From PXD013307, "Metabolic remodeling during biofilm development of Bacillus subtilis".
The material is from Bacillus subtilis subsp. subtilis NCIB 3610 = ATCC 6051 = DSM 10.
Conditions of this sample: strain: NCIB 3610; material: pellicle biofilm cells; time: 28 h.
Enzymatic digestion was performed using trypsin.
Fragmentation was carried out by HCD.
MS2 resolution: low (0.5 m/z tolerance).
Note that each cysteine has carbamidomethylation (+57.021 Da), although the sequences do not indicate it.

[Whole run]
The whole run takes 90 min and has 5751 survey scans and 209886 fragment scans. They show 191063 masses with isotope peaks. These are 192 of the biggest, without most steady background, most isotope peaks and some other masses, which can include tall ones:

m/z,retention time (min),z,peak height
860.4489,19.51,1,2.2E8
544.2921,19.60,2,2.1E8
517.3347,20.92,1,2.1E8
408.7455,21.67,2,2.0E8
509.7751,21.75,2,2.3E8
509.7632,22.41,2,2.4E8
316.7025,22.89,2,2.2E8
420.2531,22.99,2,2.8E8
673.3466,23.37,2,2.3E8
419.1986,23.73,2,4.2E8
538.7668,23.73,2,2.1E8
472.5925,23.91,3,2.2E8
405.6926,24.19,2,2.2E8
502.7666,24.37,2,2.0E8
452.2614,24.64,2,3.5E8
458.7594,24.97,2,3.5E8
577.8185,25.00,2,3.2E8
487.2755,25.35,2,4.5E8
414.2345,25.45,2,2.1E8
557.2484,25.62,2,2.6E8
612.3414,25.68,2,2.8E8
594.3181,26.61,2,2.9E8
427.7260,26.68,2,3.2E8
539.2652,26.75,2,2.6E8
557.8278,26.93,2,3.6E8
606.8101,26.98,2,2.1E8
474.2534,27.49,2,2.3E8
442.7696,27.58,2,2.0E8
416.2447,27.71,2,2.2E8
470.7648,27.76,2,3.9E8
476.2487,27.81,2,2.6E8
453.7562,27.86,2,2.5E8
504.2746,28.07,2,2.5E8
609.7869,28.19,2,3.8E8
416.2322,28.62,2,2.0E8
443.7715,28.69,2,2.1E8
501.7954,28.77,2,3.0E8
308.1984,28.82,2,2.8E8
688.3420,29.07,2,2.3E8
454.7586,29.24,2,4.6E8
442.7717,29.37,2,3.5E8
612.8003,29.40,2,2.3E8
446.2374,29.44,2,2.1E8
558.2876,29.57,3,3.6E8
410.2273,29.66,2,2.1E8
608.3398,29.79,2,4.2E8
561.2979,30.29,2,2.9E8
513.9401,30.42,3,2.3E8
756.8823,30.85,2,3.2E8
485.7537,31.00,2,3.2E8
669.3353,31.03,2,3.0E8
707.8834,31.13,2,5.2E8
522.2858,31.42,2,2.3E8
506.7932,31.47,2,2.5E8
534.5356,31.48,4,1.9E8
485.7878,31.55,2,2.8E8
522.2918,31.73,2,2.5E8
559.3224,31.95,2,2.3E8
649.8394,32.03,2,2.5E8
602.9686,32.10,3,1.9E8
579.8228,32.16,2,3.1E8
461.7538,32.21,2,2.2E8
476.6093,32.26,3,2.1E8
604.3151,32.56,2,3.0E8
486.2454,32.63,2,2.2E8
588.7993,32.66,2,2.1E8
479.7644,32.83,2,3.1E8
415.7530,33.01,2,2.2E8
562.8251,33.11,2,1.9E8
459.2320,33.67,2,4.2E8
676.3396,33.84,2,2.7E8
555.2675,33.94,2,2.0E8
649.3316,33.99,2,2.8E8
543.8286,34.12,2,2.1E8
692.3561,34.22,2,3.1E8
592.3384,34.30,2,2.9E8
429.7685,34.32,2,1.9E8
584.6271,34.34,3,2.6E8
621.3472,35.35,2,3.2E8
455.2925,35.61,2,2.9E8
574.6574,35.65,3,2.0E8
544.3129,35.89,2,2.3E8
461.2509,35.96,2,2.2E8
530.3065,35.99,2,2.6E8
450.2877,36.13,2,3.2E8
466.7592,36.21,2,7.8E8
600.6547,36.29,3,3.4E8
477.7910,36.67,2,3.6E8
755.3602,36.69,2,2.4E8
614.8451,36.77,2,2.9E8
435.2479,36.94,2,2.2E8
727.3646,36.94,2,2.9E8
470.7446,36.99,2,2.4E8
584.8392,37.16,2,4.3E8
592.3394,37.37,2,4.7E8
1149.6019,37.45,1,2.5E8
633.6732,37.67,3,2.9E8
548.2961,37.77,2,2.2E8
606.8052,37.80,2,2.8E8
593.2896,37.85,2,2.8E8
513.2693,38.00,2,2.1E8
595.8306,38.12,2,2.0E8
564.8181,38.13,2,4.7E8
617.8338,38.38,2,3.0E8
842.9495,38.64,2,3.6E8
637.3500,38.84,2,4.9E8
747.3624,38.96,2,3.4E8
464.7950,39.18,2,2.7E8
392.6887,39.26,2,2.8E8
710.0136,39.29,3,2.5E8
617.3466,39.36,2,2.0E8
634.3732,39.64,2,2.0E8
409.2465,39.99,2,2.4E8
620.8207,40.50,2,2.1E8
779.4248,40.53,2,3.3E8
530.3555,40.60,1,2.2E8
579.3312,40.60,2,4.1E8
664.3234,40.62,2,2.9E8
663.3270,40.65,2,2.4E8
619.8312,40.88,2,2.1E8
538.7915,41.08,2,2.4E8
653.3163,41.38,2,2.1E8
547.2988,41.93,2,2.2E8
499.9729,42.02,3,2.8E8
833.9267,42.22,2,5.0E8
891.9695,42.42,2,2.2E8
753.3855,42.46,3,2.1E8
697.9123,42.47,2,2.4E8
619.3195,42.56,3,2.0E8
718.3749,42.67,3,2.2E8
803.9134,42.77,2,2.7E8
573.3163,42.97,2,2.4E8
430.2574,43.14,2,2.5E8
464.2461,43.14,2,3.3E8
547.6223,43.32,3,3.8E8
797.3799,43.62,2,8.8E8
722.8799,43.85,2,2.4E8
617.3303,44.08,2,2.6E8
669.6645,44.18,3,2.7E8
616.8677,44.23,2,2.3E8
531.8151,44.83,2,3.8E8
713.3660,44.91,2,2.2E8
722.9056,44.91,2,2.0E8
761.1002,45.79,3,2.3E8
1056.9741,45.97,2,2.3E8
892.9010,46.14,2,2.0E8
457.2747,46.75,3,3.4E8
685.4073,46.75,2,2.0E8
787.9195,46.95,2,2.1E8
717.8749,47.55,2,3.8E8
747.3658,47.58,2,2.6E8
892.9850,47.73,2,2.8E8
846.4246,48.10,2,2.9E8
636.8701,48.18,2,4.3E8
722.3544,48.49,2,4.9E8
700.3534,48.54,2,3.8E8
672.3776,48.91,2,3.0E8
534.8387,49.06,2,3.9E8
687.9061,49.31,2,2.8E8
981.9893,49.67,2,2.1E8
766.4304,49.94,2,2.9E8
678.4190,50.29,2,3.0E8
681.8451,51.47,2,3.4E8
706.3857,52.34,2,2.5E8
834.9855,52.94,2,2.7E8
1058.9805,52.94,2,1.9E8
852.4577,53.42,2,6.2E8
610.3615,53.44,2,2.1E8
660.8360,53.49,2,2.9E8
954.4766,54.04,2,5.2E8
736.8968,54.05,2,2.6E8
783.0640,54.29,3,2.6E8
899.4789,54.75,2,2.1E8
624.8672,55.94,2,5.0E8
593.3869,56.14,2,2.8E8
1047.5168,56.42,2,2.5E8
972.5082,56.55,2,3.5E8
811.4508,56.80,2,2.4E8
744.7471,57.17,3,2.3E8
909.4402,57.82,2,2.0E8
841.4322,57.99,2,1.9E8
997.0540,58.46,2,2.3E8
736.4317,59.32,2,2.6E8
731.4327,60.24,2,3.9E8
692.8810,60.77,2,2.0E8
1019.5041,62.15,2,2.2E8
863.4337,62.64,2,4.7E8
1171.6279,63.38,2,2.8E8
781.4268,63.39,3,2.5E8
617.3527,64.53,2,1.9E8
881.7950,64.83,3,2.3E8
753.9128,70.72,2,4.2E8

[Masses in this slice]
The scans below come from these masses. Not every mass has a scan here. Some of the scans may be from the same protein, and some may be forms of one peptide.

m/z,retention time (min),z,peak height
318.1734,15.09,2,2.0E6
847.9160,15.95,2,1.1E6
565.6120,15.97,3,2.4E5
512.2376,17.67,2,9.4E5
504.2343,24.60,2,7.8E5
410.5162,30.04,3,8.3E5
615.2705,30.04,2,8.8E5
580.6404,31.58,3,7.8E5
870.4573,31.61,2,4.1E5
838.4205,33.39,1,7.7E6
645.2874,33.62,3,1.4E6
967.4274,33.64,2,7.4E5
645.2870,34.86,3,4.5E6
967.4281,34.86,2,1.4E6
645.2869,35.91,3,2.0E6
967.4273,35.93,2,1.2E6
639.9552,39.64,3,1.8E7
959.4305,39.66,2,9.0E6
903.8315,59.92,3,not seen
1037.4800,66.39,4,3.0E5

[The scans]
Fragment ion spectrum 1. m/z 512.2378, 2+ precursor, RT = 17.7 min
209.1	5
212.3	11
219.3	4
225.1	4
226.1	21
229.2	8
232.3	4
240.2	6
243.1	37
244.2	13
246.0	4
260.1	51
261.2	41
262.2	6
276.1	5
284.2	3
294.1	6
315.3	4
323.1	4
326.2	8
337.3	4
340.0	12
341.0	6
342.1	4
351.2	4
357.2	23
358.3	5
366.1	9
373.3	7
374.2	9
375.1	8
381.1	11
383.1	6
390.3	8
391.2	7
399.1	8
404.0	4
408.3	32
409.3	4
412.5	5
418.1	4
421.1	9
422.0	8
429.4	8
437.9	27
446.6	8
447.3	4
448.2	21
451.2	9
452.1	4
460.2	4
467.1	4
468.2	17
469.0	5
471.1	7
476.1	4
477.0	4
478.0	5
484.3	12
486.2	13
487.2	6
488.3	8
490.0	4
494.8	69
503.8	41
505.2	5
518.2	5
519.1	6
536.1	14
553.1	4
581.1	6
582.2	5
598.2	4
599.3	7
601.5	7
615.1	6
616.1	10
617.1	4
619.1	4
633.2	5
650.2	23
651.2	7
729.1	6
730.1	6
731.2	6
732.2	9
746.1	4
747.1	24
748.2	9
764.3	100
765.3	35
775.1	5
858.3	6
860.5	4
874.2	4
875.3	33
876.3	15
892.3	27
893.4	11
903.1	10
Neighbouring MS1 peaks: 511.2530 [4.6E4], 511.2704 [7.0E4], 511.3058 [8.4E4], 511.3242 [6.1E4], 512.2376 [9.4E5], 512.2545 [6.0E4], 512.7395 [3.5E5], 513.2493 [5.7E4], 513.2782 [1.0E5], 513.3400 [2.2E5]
Proposed sequence: MQNNQFNK
Confidence: near certain
Competing matches: nothing close
Source protein: a variant or close relative of Translation initiation factor IF-2 (infB, P17889)
Identified fragments: 243.1 [y2-H2O or b2-NH3], 260.1 [b2], 357.2 [b3-NH3], 358.3 [b3-NH3 13C], 374.2 [b3], 408.3 [y3], 409.3 [y3 13C], 471.1 [b4-NH3], 536.1 [y4], 598.2 [b5-H2O], 616.1 [b5], 617.1 [b5 13C], 650.2 [y5], 651.2 [y5 13C], 764.3 [y6], 765.3 [y6 13C], 892.3 [y7], 893.4 [y7 13C]

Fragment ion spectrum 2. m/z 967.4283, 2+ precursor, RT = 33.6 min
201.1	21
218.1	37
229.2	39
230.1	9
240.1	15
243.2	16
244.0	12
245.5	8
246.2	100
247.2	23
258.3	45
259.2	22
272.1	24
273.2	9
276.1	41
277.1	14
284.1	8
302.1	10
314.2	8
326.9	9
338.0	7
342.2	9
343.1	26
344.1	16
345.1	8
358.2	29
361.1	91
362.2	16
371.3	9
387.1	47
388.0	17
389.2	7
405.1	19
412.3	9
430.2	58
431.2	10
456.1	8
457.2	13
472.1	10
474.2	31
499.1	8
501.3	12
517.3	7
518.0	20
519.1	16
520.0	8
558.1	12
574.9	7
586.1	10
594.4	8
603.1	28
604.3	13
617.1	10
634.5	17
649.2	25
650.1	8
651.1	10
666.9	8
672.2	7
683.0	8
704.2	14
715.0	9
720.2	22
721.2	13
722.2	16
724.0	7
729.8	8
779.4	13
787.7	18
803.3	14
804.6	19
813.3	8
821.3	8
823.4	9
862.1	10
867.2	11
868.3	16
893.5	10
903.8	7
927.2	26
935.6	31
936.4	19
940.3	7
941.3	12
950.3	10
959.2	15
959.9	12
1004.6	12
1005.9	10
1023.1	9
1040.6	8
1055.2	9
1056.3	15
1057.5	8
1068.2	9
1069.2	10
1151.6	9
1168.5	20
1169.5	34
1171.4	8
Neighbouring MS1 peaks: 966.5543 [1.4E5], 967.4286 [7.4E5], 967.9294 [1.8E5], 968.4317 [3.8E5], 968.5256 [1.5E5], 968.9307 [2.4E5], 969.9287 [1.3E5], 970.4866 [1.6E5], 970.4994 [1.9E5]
Proposed sequence: NMDLEVNNHM[+15.9949]AMLEEK
Confidence: near certain
Competing matches: nothing close
Source protein: Translation initiation factor IF-2 (infB, P17889)
Identified fragments: 218.1 [a2], 246.2 [b2], 276.1 [y2], 343.1 [b3-H2O], 361.1 [b3], 362.2 [b3 13C], 387.1 [y3-H2O], 388.0 [y3-H2O 13C], 405.1 [y3], 456.1 [b4-H2O], 457.2 [b4-NH3], 474.2 [b4], 518.0 [y4], 586.1 [b5-NH3], 603.1 [b5], 649.2 [y5], 650.1 [y5 13C], 720.2 [y6], 721.2 [y6 13C], 867.2 [y7]

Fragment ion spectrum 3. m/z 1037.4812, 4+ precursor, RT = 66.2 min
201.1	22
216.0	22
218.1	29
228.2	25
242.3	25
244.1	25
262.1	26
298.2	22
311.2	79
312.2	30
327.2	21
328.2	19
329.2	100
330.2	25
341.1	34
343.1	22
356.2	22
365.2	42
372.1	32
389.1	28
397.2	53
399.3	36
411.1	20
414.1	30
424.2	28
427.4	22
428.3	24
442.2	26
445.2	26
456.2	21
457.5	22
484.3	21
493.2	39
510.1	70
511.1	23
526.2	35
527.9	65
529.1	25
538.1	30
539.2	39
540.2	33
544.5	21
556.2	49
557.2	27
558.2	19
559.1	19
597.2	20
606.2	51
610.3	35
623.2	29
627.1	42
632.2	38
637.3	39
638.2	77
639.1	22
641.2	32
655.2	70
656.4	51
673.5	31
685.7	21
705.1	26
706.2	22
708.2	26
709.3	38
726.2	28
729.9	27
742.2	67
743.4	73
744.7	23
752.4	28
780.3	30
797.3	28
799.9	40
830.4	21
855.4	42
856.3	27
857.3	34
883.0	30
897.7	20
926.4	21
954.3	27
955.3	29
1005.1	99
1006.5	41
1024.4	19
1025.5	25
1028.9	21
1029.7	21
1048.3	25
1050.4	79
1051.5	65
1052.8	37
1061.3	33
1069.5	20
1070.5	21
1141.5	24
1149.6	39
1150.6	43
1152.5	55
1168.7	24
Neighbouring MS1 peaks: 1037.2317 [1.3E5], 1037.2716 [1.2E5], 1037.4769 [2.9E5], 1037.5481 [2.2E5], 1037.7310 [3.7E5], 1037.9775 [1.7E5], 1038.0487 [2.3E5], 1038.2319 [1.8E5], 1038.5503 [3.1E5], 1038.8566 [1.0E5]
Proposed sequence: unknown

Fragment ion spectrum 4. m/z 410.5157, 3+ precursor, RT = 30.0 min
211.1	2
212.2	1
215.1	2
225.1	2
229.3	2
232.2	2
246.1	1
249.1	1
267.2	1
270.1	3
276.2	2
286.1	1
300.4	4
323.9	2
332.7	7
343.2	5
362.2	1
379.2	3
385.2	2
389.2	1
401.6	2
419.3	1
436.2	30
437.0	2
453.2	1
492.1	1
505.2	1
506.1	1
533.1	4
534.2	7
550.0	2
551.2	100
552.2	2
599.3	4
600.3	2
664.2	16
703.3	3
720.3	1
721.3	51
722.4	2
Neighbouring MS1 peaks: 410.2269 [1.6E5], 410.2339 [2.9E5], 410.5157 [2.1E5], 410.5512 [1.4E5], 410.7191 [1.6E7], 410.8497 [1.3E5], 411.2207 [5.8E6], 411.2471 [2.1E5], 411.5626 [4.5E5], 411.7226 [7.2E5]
Proposed sequence: EHWGFDDPAR
Confidence: near certain
Competing matches: nothing close
Source protein: Arsenate reductase (arsC, P45947)
Identified fragments: 343.2 [y3], 551.2 [y9++], 703.3 [y6-NH3]

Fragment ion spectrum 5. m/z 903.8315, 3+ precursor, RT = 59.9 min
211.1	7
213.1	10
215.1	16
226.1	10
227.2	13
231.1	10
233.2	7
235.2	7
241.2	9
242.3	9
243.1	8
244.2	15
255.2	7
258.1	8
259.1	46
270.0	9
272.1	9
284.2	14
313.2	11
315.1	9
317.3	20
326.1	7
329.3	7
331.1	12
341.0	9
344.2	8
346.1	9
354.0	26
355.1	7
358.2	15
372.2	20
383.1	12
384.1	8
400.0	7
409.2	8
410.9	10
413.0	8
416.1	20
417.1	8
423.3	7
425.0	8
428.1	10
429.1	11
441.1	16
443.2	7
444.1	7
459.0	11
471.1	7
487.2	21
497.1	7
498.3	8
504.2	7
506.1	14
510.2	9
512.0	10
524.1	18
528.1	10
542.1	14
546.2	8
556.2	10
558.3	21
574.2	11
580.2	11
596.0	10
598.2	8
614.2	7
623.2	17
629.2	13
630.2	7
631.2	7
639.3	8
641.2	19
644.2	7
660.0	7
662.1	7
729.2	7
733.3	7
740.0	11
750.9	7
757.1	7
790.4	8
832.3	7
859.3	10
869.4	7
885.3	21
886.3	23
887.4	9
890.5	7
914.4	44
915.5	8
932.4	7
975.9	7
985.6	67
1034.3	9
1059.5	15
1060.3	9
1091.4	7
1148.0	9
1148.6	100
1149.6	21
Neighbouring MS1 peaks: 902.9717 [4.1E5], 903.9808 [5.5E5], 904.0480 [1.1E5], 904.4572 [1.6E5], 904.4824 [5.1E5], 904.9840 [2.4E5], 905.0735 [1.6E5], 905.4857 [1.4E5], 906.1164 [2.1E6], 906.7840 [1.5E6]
Proposed sequence: not identified

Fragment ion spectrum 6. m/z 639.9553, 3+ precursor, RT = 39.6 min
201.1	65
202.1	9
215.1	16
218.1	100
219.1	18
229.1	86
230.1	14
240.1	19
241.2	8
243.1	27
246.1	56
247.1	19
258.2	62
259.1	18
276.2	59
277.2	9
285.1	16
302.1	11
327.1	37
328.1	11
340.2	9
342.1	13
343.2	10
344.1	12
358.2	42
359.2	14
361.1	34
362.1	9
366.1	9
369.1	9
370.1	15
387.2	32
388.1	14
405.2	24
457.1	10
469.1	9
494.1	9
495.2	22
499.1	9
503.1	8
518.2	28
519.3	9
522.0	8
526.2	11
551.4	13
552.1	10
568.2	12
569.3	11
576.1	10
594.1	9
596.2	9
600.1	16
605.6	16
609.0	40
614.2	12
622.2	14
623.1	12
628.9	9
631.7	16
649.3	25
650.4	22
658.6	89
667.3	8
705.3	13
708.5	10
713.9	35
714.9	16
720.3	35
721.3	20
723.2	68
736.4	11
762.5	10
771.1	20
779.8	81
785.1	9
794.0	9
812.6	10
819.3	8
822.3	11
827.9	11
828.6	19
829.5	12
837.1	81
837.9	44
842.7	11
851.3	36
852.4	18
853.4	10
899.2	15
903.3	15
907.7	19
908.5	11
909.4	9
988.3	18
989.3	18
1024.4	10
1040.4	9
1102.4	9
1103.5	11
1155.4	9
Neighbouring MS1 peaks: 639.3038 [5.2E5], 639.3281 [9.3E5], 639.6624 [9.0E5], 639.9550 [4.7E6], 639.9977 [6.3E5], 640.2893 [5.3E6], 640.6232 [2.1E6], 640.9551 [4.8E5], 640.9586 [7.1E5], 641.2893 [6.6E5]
Compared with scan 2, the neutral mass is about 16.00 Da lighter. Recurring here: scan 2's b2, b3, y2, y3, y4, y5 and y6. Moved by the same mass: scan 2's y7 to 851.3.
Proposed sequence: NMDLEVNNHMAMLEEK
Confidence: near certain
Competing matches: nothing close
Source protein: Translation initiation factor IF-2 (infB, P17889)
Identified fragments: 218.1 [a2], 246.1 [b2], 276.2 [y2], 361.1 [b3], 362.1 [b3 13C], 405.2 [y3], 518.2 [y4], 519.3 [y4 13C], 609.0 [y10++], 649.3 [y5], 658.6 [y11++], 720.3 [y6], 721.3 [y6 13C], 723.2 [y12++], 779.8 [y13++], 837.1 [y14++], 851.3 [y7], 852.4 [y7 13C], 988.3 [y8], 1102.4 [y9]

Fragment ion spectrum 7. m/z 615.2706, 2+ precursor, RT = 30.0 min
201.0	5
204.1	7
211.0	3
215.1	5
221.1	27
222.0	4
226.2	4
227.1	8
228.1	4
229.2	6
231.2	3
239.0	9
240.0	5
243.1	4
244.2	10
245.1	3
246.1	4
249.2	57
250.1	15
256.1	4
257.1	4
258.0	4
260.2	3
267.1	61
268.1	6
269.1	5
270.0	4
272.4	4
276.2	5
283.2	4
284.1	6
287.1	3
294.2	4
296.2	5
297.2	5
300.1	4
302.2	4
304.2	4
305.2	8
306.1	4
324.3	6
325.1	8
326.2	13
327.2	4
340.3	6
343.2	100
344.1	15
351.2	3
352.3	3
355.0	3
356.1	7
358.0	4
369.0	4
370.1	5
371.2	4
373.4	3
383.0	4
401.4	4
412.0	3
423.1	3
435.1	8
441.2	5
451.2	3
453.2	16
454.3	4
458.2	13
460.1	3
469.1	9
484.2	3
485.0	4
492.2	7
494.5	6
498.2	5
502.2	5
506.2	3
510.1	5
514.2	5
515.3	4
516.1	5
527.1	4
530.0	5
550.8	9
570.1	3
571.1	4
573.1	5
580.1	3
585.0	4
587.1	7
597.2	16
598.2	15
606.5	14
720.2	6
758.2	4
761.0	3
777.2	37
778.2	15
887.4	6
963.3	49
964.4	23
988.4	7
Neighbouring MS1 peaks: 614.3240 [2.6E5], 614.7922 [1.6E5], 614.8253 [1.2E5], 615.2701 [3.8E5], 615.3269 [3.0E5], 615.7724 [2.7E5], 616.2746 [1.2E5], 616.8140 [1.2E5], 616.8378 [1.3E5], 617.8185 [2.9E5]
Proposed sequence: EHWGFDDPAR
Confidence: near certain
Competing matches: nothing close
Source protein: Arsenate reductase (arsC, P45947)
Identified fragments: 239.0 [a2], 246.1 [y2], 249.2 [b2-H2O], 267.1 [b2], 325.1 [y3-H2O], 343.2 [y3], 435.1 [b3-H2O], 453.2 [b3], 454.3 [b3 13C], 458.2 [y4], 492.2 [b4-H2O], 510.1 [b4], 550.8 [y9++], 573.1 [y5], 606.5 [precursor-H2O++], 720.2 [y6], 777.2 [y7], 778.2 [y7 13C], 963.3 [y8], 964.4 [y8 13C]

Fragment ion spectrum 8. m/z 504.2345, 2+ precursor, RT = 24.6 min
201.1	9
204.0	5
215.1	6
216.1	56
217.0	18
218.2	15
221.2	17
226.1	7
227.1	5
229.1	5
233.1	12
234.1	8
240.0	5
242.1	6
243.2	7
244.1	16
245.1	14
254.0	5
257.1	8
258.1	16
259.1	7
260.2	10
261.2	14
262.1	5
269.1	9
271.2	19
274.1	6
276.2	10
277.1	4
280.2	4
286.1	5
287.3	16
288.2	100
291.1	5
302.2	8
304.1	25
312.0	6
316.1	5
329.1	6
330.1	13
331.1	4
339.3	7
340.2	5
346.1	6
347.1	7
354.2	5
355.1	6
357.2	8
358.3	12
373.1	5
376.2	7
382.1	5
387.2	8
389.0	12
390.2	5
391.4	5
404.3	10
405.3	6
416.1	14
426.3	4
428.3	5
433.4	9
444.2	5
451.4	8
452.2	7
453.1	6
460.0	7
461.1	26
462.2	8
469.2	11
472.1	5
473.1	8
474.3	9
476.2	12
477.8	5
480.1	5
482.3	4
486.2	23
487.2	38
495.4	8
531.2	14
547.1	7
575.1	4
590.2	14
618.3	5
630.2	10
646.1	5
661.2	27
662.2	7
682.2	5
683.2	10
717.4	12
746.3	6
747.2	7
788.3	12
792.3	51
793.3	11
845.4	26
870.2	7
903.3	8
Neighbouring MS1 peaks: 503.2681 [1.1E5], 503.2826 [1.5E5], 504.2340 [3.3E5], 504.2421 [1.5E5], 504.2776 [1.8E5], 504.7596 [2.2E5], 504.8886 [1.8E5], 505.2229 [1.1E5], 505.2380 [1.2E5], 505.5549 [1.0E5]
Proposed sequence: SQMAEGWAK
Confidence: near certain
Competing matches: nothing close
Source protein: Arsenate reductase (arsC, P45947)
Identified fragments: 216.1 [b2], 329.1 [b3-H2O], 330.1 [b3-NH3], 347.1 [b3], 387.2 [y3-NH3], 461.1 [y4], 462.2 [y4 13C], 547.1 [b5], 590.2 [y5], 661.2 [y6], 662.2 [y6 13C], 792.3 [y7], 793.3 [y7 13C], 903.3 [y8-NH3]

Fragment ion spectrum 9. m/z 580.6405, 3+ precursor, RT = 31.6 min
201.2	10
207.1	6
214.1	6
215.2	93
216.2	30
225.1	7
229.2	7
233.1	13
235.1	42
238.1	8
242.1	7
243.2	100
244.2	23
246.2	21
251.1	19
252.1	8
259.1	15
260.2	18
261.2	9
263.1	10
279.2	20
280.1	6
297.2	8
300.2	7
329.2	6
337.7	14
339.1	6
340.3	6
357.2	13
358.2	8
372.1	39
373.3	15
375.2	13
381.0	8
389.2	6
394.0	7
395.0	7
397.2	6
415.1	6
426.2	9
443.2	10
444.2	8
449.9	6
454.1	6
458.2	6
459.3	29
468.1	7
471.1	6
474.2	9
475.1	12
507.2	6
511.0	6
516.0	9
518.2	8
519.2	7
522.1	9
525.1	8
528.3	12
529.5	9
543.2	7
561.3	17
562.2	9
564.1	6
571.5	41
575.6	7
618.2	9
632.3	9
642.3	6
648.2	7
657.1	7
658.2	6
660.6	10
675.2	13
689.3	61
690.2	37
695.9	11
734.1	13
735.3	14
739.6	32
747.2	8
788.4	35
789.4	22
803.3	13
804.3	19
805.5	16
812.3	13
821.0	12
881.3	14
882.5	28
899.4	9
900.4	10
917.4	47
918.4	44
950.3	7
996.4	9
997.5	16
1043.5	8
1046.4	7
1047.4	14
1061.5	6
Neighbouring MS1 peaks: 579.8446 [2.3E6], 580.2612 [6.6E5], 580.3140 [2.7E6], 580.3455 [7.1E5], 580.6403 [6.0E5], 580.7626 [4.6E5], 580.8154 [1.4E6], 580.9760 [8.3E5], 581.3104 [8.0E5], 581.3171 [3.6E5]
Proposed sequence: VYSAGIEAHGLNPNAVK
Confidence: near certain
Competing matches: nothing close
Source protein: Arsenate reductase (arsC, P45947)
Identified fragments: 229.2 [y2-NH3], 235.1 [a2], 246.2 [y2], 263.1 [b2], 300.2 [y3-NH3], 475.1 [y9++], 511.0 [y10++], 528.3 [y5], 642.3 [y6], 660.6 [y13++], 695.9 [y14++], 739.6 [y15++], 788.4 [b16-H2O++], 821.0 [y16++]

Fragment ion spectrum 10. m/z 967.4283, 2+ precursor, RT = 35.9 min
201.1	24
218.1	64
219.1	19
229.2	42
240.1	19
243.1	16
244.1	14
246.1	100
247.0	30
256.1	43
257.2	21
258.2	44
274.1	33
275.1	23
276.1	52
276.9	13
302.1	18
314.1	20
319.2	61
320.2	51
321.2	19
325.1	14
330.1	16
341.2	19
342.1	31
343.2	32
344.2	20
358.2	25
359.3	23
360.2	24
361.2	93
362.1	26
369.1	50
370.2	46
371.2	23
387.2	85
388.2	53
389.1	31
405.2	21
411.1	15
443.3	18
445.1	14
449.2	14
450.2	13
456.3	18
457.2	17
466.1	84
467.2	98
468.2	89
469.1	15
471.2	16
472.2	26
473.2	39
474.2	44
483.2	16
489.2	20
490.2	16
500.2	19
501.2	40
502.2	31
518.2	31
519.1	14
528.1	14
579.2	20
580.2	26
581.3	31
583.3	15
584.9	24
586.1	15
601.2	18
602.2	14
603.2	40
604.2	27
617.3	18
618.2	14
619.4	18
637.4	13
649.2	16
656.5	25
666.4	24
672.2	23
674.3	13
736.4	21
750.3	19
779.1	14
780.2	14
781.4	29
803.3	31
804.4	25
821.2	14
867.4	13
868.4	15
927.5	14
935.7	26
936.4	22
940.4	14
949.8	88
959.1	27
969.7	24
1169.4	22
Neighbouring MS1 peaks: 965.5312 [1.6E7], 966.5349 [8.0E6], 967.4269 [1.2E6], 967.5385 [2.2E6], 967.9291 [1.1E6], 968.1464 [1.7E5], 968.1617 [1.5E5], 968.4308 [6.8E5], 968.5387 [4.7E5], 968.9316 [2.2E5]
Same precursor as scan 2, but 2 min later. The peaks in common include that scan's b3, b4, b5, y2, y3, y4, y5 and y7.
Proposed sequence: NMDLEVNNHM[+15.9949]AMLEEK
Confidence: toss-up
Competing matches: NMDLEVNNHMAM[+15.9949]LEEK - toss-up
These differ only in where the modification sits.
Source protein: Translation initiation factor IF-2 (infB, P17889)
Identified fragments, assuming the first: 218.1 [a2], 246.1 [b2], 276.1 [y2], 361.2 [b3], 362.1 [b3 13C], 405.2 [y3], 474.2 [b4], 500.2 [y4-H2O], 518.2 [y4], 519.1 [y4 13C], 603.2 [b5], 649.2 [y5], 666.4 [y11++], 674.3 [a6], 867.4 [y7]

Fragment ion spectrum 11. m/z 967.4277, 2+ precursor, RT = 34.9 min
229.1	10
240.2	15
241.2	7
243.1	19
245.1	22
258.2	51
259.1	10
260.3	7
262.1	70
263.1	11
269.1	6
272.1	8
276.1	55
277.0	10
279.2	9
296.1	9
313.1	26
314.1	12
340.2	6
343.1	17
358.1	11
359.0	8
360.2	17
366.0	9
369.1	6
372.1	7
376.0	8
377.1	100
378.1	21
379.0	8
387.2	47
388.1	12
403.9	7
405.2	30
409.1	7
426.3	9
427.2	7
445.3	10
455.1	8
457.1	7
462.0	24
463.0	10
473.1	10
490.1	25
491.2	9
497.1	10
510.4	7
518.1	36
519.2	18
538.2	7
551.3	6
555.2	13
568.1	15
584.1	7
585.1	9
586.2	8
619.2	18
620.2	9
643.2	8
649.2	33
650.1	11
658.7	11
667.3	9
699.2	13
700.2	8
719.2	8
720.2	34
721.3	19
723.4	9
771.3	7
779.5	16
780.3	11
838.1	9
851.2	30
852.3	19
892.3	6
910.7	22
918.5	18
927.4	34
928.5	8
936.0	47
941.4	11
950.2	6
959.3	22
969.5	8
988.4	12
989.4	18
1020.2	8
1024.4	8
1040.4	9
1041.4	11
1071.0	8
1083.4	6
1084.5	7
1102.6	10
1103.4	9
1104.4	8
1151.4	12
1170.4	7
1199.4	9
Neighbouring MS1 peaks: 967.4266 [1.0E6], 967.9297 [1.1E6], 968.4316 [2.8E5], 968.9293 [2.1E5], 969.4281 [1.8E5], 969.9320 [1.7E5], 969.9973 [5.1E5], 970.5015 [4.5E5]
Same precursor as scan 2. A modification may sit on another residue here, which would move the fragments between the two sites. Shared peaks include scan 2's y2, y3, y4, y5 and y6.
Proposed sequence: NM[+15.9949]DLEVNNHMAMLEEK
Confidence: near certain
Competing matches: nothing close
Source protein: Translation initiation factor IF-2 (infB, P17889)
Identified fragments: 245.1 [b2-NH3], 262.1 [b2], 276.1 [y2], 377.1 [b3], 378.1 [b3 13C], 405.2 [y3], 462.0 [a4], 473.1 [b4-NH3], 490.1 [b4], 491.2 [b4 13C], 518.1 [y4], 619.2 [b5], 620.2 [b5 13C], 649.2 [y5], 650.1 [y5 13C], 720.2 [y6], 721.3 [y6 13C], 779.5 [y13++], 851.2 [y7], 852.3 [y7 13C], 988.4 [y8], 1083.4 [b9], 1084.5 [y9-H2O], 1102.6 [y9], 1199.4 [y10-NH3]

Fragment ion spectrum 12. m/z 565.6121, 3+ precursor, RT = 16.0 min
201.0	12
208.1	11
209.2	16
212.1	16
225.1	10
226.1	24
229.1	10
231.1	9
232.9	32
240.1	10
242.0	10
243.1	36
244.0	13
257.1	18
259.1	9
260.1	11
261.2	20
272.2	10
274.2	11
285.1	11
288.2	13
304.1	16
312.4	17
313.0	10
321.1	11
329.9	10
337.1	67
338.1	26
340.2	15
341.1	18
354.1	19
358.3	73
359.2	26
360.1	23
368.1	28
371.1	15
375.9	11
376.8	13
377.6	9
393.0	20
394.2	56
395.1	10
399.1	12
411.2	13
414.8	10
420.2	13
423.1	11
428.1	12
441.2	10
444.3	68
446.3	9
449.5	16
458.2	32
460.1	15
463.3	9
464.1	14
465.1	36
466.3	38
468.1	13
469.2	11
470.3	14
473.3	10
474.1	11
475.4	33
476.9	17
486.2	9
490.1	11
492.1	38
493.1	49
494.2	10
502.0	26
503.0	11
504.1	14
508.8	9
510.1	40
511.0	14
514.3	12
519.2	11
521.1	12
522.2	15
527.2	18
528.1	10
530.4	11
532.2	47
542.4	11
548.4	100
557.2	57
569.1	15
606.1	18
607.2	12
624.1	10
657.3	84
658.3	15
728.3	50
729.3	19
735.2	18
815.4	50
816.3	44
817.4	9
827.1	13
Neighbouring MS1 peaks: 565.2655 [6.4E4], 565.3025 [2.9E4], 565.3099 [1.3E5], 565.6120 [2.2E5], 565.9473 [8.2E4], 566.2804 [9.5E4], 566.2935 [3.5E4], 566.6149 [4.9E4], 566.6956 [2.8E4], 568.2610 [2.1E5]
Proposed sequence: QPQGVNQQSAGNQPNK
Confidence: near certain
Competing matches: nothing close
Source protein: Translation initiation factor IF-2 (infB, P17889)
Identified fragments: 226.1 [b2], 261.2 [y2], 354.1 [b3], 358.3 [y3], 359.2 [y3 13C], 411.2 [b4], 475.4 [b9-H2O++], 486.2 [y4], 510.1 [b5], 511.0 [b5 13C], 548.4 [b11++], 657.3 [y6], 658.3 [y6 13C], 728.3 [y7], 729.3 [y7 13C], 815.4 [y8]

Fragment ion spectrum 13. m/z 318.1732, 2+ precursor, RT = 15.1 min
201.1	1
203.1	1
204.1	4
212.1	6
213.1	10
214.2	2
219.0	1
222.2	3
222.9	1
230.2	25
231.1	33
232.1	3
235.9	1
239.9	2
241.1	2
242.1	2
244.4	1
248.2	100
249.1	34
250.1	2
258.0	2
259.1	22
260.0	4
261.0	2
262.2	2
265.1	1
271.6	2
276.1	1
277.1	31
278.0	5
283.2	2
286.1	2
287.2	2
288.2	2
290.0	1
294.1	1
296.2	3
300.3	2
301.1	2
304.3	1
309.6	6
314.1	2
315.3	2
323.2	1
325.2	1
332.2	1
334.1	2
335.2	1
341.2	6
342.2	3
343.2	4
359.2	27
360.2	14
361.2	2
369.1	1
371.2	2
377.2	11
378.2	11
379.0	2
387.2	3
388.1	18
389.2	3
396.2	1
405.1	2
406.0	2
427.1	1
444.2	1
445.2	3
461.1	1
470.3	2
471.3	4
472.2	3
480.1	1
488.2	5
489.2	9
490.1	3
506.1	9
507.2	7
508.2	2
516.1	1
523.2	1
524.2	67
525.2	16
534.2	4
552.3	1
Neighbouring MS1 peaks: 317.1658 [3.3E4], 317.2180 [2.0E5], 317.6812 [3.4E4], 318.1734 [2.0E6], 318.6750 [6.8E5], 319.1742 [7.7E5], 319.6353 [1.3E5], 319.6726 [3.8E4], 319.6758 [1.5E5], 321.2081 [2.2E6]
Proposed sequence: none found

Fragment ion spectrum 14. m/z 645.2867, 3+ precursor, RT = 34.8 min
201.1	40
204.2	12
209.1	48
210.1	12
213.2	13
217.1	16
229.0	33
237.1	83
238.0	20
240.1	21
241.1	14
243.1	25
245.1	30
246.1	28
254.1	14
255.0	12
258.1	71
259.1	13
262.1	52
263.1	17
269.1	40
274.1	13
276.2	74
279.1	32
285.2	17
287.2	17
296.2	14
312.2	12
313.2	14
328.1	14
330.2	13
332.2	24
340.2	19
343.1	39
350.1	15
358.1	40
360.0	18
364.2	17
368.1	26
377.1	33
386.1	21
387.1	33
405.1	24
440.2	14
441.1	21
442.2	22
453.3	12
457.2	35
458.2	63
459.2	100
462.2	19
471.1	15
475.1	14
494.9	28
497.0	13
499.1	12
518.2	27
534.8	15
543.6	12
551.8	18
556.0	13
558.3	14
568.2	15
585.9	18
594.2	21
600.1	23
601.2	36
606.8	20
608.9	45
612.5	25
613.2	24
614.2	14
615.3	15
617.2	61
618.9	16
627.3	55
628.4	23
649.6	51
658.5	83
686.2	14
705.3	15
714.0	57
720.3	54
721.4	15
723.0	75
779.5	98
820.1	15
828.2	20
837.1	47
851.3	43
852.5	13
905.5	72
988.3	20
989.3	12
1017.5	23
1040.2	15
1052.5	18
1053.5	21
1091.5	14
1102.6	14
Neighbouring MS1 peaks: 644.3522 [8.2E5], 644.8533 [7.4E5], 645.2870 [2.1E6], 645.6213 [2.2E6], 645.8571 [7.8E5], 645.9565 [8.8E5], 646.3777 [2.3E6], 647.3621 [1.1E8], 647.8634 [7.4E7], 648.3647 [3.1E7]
The same neutral mass as scan 11, at another charge and at about the same time. Shared peaks include scan 11's b3, y2, y3, y4, y6, y7, y9 and y13++.
Proposed sequence: NM[+15.9949]DLEVNNHMAMLEEK
Confidence: near certain
Competing matches: nothing close
Source protein: Translation initiation factor IF-2 (infB, P17889)
Identified fragments: 245.1 [b2-NH3], 262.1 [b2], 276.2 [y2], 377.1 [b3], 405.1 [y3], 462.2 [a4], 494.9 [y8++], 518.2 [y4], 551.8 [y9++], 601.2 [b5-H2O], 608.9 [y10++], 658.5 [y11++], 720.3 [y6], 721.4 [y6 13C], 723.0 [y12++], 779.5 [y13++], 837.1 [y14++], 851.3 [y7], 852.5 [y7 13C], 1102.6 [y9]

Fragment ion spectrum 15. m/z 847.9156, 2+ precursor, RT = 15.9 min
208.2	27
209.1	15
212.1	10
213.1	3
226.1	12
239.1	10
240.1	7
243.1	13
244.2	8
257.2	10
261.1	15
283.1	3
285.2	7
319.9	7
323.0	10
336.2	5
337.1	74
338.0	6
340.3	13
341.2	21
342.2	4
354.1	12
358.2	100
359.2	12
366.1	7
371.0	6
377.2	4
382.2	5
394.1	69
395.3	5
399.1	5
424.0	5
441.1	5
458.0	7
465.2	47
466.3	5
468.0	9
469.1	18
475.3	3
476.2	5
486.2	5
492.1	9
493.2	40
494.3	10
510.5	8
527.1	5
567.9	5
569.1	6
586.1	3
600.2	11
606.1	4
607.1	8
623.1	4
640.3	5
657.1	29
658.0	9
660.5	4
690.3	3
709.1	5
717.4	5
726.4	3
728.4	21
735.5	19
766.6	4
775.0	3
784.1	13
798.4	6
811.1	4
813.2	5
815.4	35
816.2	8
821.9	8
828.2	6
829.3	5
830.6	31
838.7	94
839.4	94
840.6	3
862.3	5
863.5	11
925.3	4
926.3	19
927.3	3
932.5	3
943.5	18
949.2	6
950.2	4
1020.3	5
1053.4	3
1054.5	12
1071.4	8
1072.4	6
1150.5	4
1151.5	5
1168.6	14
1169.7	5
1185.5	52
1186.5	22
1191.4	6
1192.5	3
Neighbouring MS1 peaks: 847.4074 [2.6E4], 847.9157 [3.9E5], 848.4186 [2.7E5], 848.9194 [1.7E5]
The same neutral mass as scan 12, at another charge and at about the same time. Recurring here: that scan's b2, b3, y2, y3, y4, y7 and y8.
Proposed sequence: QPQGVNQQSAGNQPNK
Confidence: near certain
Competing matches: nothing close
Source protein: Translation initiation factor IF-2 (infB, P17889)
Identified fragments: 208.2 [b2-H2O], 226.1 [b2], 243.1 [y2-H2O], 261.1 [y2], 336.2 [b3-H2O], 337.1 [b3-NH3], 340.3 [y3-H2O], 341.2 [y3-NH3], 354.1 [b3], 358.2 [y3], 359.2 [y3 13C], 394.1 [b4-NH3], 395.3 [b4-NH3 13C], 469.1 [y4-NH3], 486.2 [y4], 492.1 [b5-H2O], 493.2 [b5-NH3], 494.3 [b5-NH3 13C], 600.2 [y5], 640.3 [y6-NH3], 728.4 [y7], 735.5 [y14++], 784.1 [y15++], 798.4 [y8-NH3], 815.4 [y8], 816.2 [y8 13C], 838.7 [precursor-H2O++], 862.3 [b8-H2O], 926.3 [y9-NH3], 927.3 [y9-NH3 13C], 943.5 [y9], 1053.4 [y10-H2O], 1054.5 [y10-NH3], 1071.4 [y10], 1072.4 [y10 13C], 1168.6 [y11-NH3], 1169.7 [y11-NH3 13C], 1185.5 [y11], 1186.5 [y11 13C]

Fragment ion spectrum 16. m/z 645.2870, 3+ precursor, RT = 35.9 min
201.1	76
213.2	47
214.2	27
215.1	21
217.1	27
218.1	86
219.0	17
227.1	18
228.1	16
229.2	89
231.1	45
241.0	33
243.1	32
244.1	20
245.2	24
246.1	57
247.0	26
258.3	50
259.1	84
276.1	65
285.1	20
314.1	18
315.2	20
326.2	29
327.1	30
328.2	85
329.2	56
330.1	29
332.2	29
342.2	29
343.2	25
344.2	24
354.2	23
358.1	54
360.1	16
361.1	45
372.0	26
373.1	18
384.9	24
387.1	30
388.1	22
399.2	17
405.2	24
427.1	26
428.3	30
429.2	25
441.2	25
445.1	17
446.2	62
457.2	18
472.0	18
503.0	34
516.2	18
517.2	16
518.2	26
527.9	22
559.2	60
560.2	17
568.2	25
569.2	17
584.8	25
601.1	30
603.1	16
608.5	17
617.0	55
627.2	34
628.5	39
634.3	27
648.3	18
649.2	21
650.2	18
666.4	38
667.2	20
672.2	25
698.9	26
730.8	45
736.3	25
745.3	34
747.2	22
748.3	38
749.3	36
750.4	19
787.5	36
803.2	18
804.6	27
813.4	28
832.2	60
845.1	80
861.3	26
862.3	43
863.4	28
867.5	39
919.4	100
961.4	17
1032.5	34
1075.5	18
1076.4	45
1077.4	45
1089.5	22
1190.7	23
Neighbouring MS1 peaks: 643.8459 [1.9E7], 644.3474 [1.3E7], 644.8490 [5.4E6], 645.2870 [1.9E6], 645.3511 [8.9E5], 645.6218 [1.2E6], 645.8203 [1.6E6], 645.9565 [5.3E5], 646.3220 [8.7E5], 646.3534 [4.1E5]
Same precursor as scan 14. A modification may sit on another residue here, which would move the fragments between the two sites. Shared peaks include scan 14's y2, y3 and y4.
Proposed sequence: NMDLEVNNHMAM[+15.9949]LEEK
Confidence: toss-up
Competing matches: NMDLEVNNHM[+15.9949]AMLEEK - toss-up
These differ only in where the modification sits.
Source protein: Translation initiation factor IF-2 (infB, P17889)
Identified fragments, assuming the first: 218.1 [a2], 246.1 [b2], 276.1 [y2], 361.1 [b3], 405.2 [y3], 503.0 [y8++], 518.2 [y4], 603.1 [b5], 617.0 [y10++], 648.3 [y5-NH3], 666.4 [y11++], 730.8 [y12++], 736.3 [y6], 787.5 [y13++], 845.1 [y14++], 867.5 [y7]

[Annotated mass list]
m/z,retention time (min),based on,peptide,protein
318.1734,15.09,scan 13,unlabelled,-
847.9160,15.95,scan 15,QPQGVNQQSAGNQPNK,infB
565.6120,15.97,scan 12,QPQGVNQQSAGNQPNK,infB
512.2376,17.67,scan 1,MQNNQFNK,a variant or close relative of infB
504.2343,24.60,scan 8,SQMAEGWAK,arsC
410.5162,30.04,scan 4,EHWGFDDPAR,arsC
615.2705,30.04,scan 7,EHWGFDDPAR,arsC
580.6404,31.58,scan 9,VYSAGIEAHGLNPNAVK,arsC
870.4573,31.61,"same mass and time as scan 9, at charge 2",VYSAGIEAHGLNPNAVK,arsC
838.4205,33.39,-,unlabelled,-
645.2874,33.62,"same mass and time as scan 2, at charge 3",NMDLEVNNHM[+15.9949]AMLEEK,infB
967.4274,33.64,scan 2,NMDLEVNNHM[+15.9949]AMLEEK,infB
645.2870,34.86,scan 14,NM[+15.9949]DLEVNNHMAMLEEK,infB
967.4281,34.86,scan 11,NM[+15.9949]DLEVNNHMAMLEEK,infB
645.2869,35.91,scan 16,NMDLEVNNHMAM[+15.9949]LEEK (site uncertain),infB
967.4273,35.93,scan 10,NMDLEVNNHM[+15.9949]AMLEEK (site uncertain),infB
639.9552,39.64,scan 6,NMDLEVNNHMAMLEEK,infB
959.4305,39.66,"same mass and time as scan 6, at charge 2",NMDLEVNNHMAMLEEK,infB
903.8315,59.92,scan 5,unlabelled,-
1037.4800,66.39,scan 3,unlabelled,-

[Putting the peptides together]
- Scans 1, 2, 6, 10, 11, 12, 14, 15 and 16: 3 peptides of Translation initiation factor IF-2 (infB, P17889) or of its close relatives.
- Scans 4, 7, 8 and 9: 3 peptides of Arsenate reductase (arsC, P45947). These scans cover residues 17-25, 34-50 and 99-108 of its 139 residues.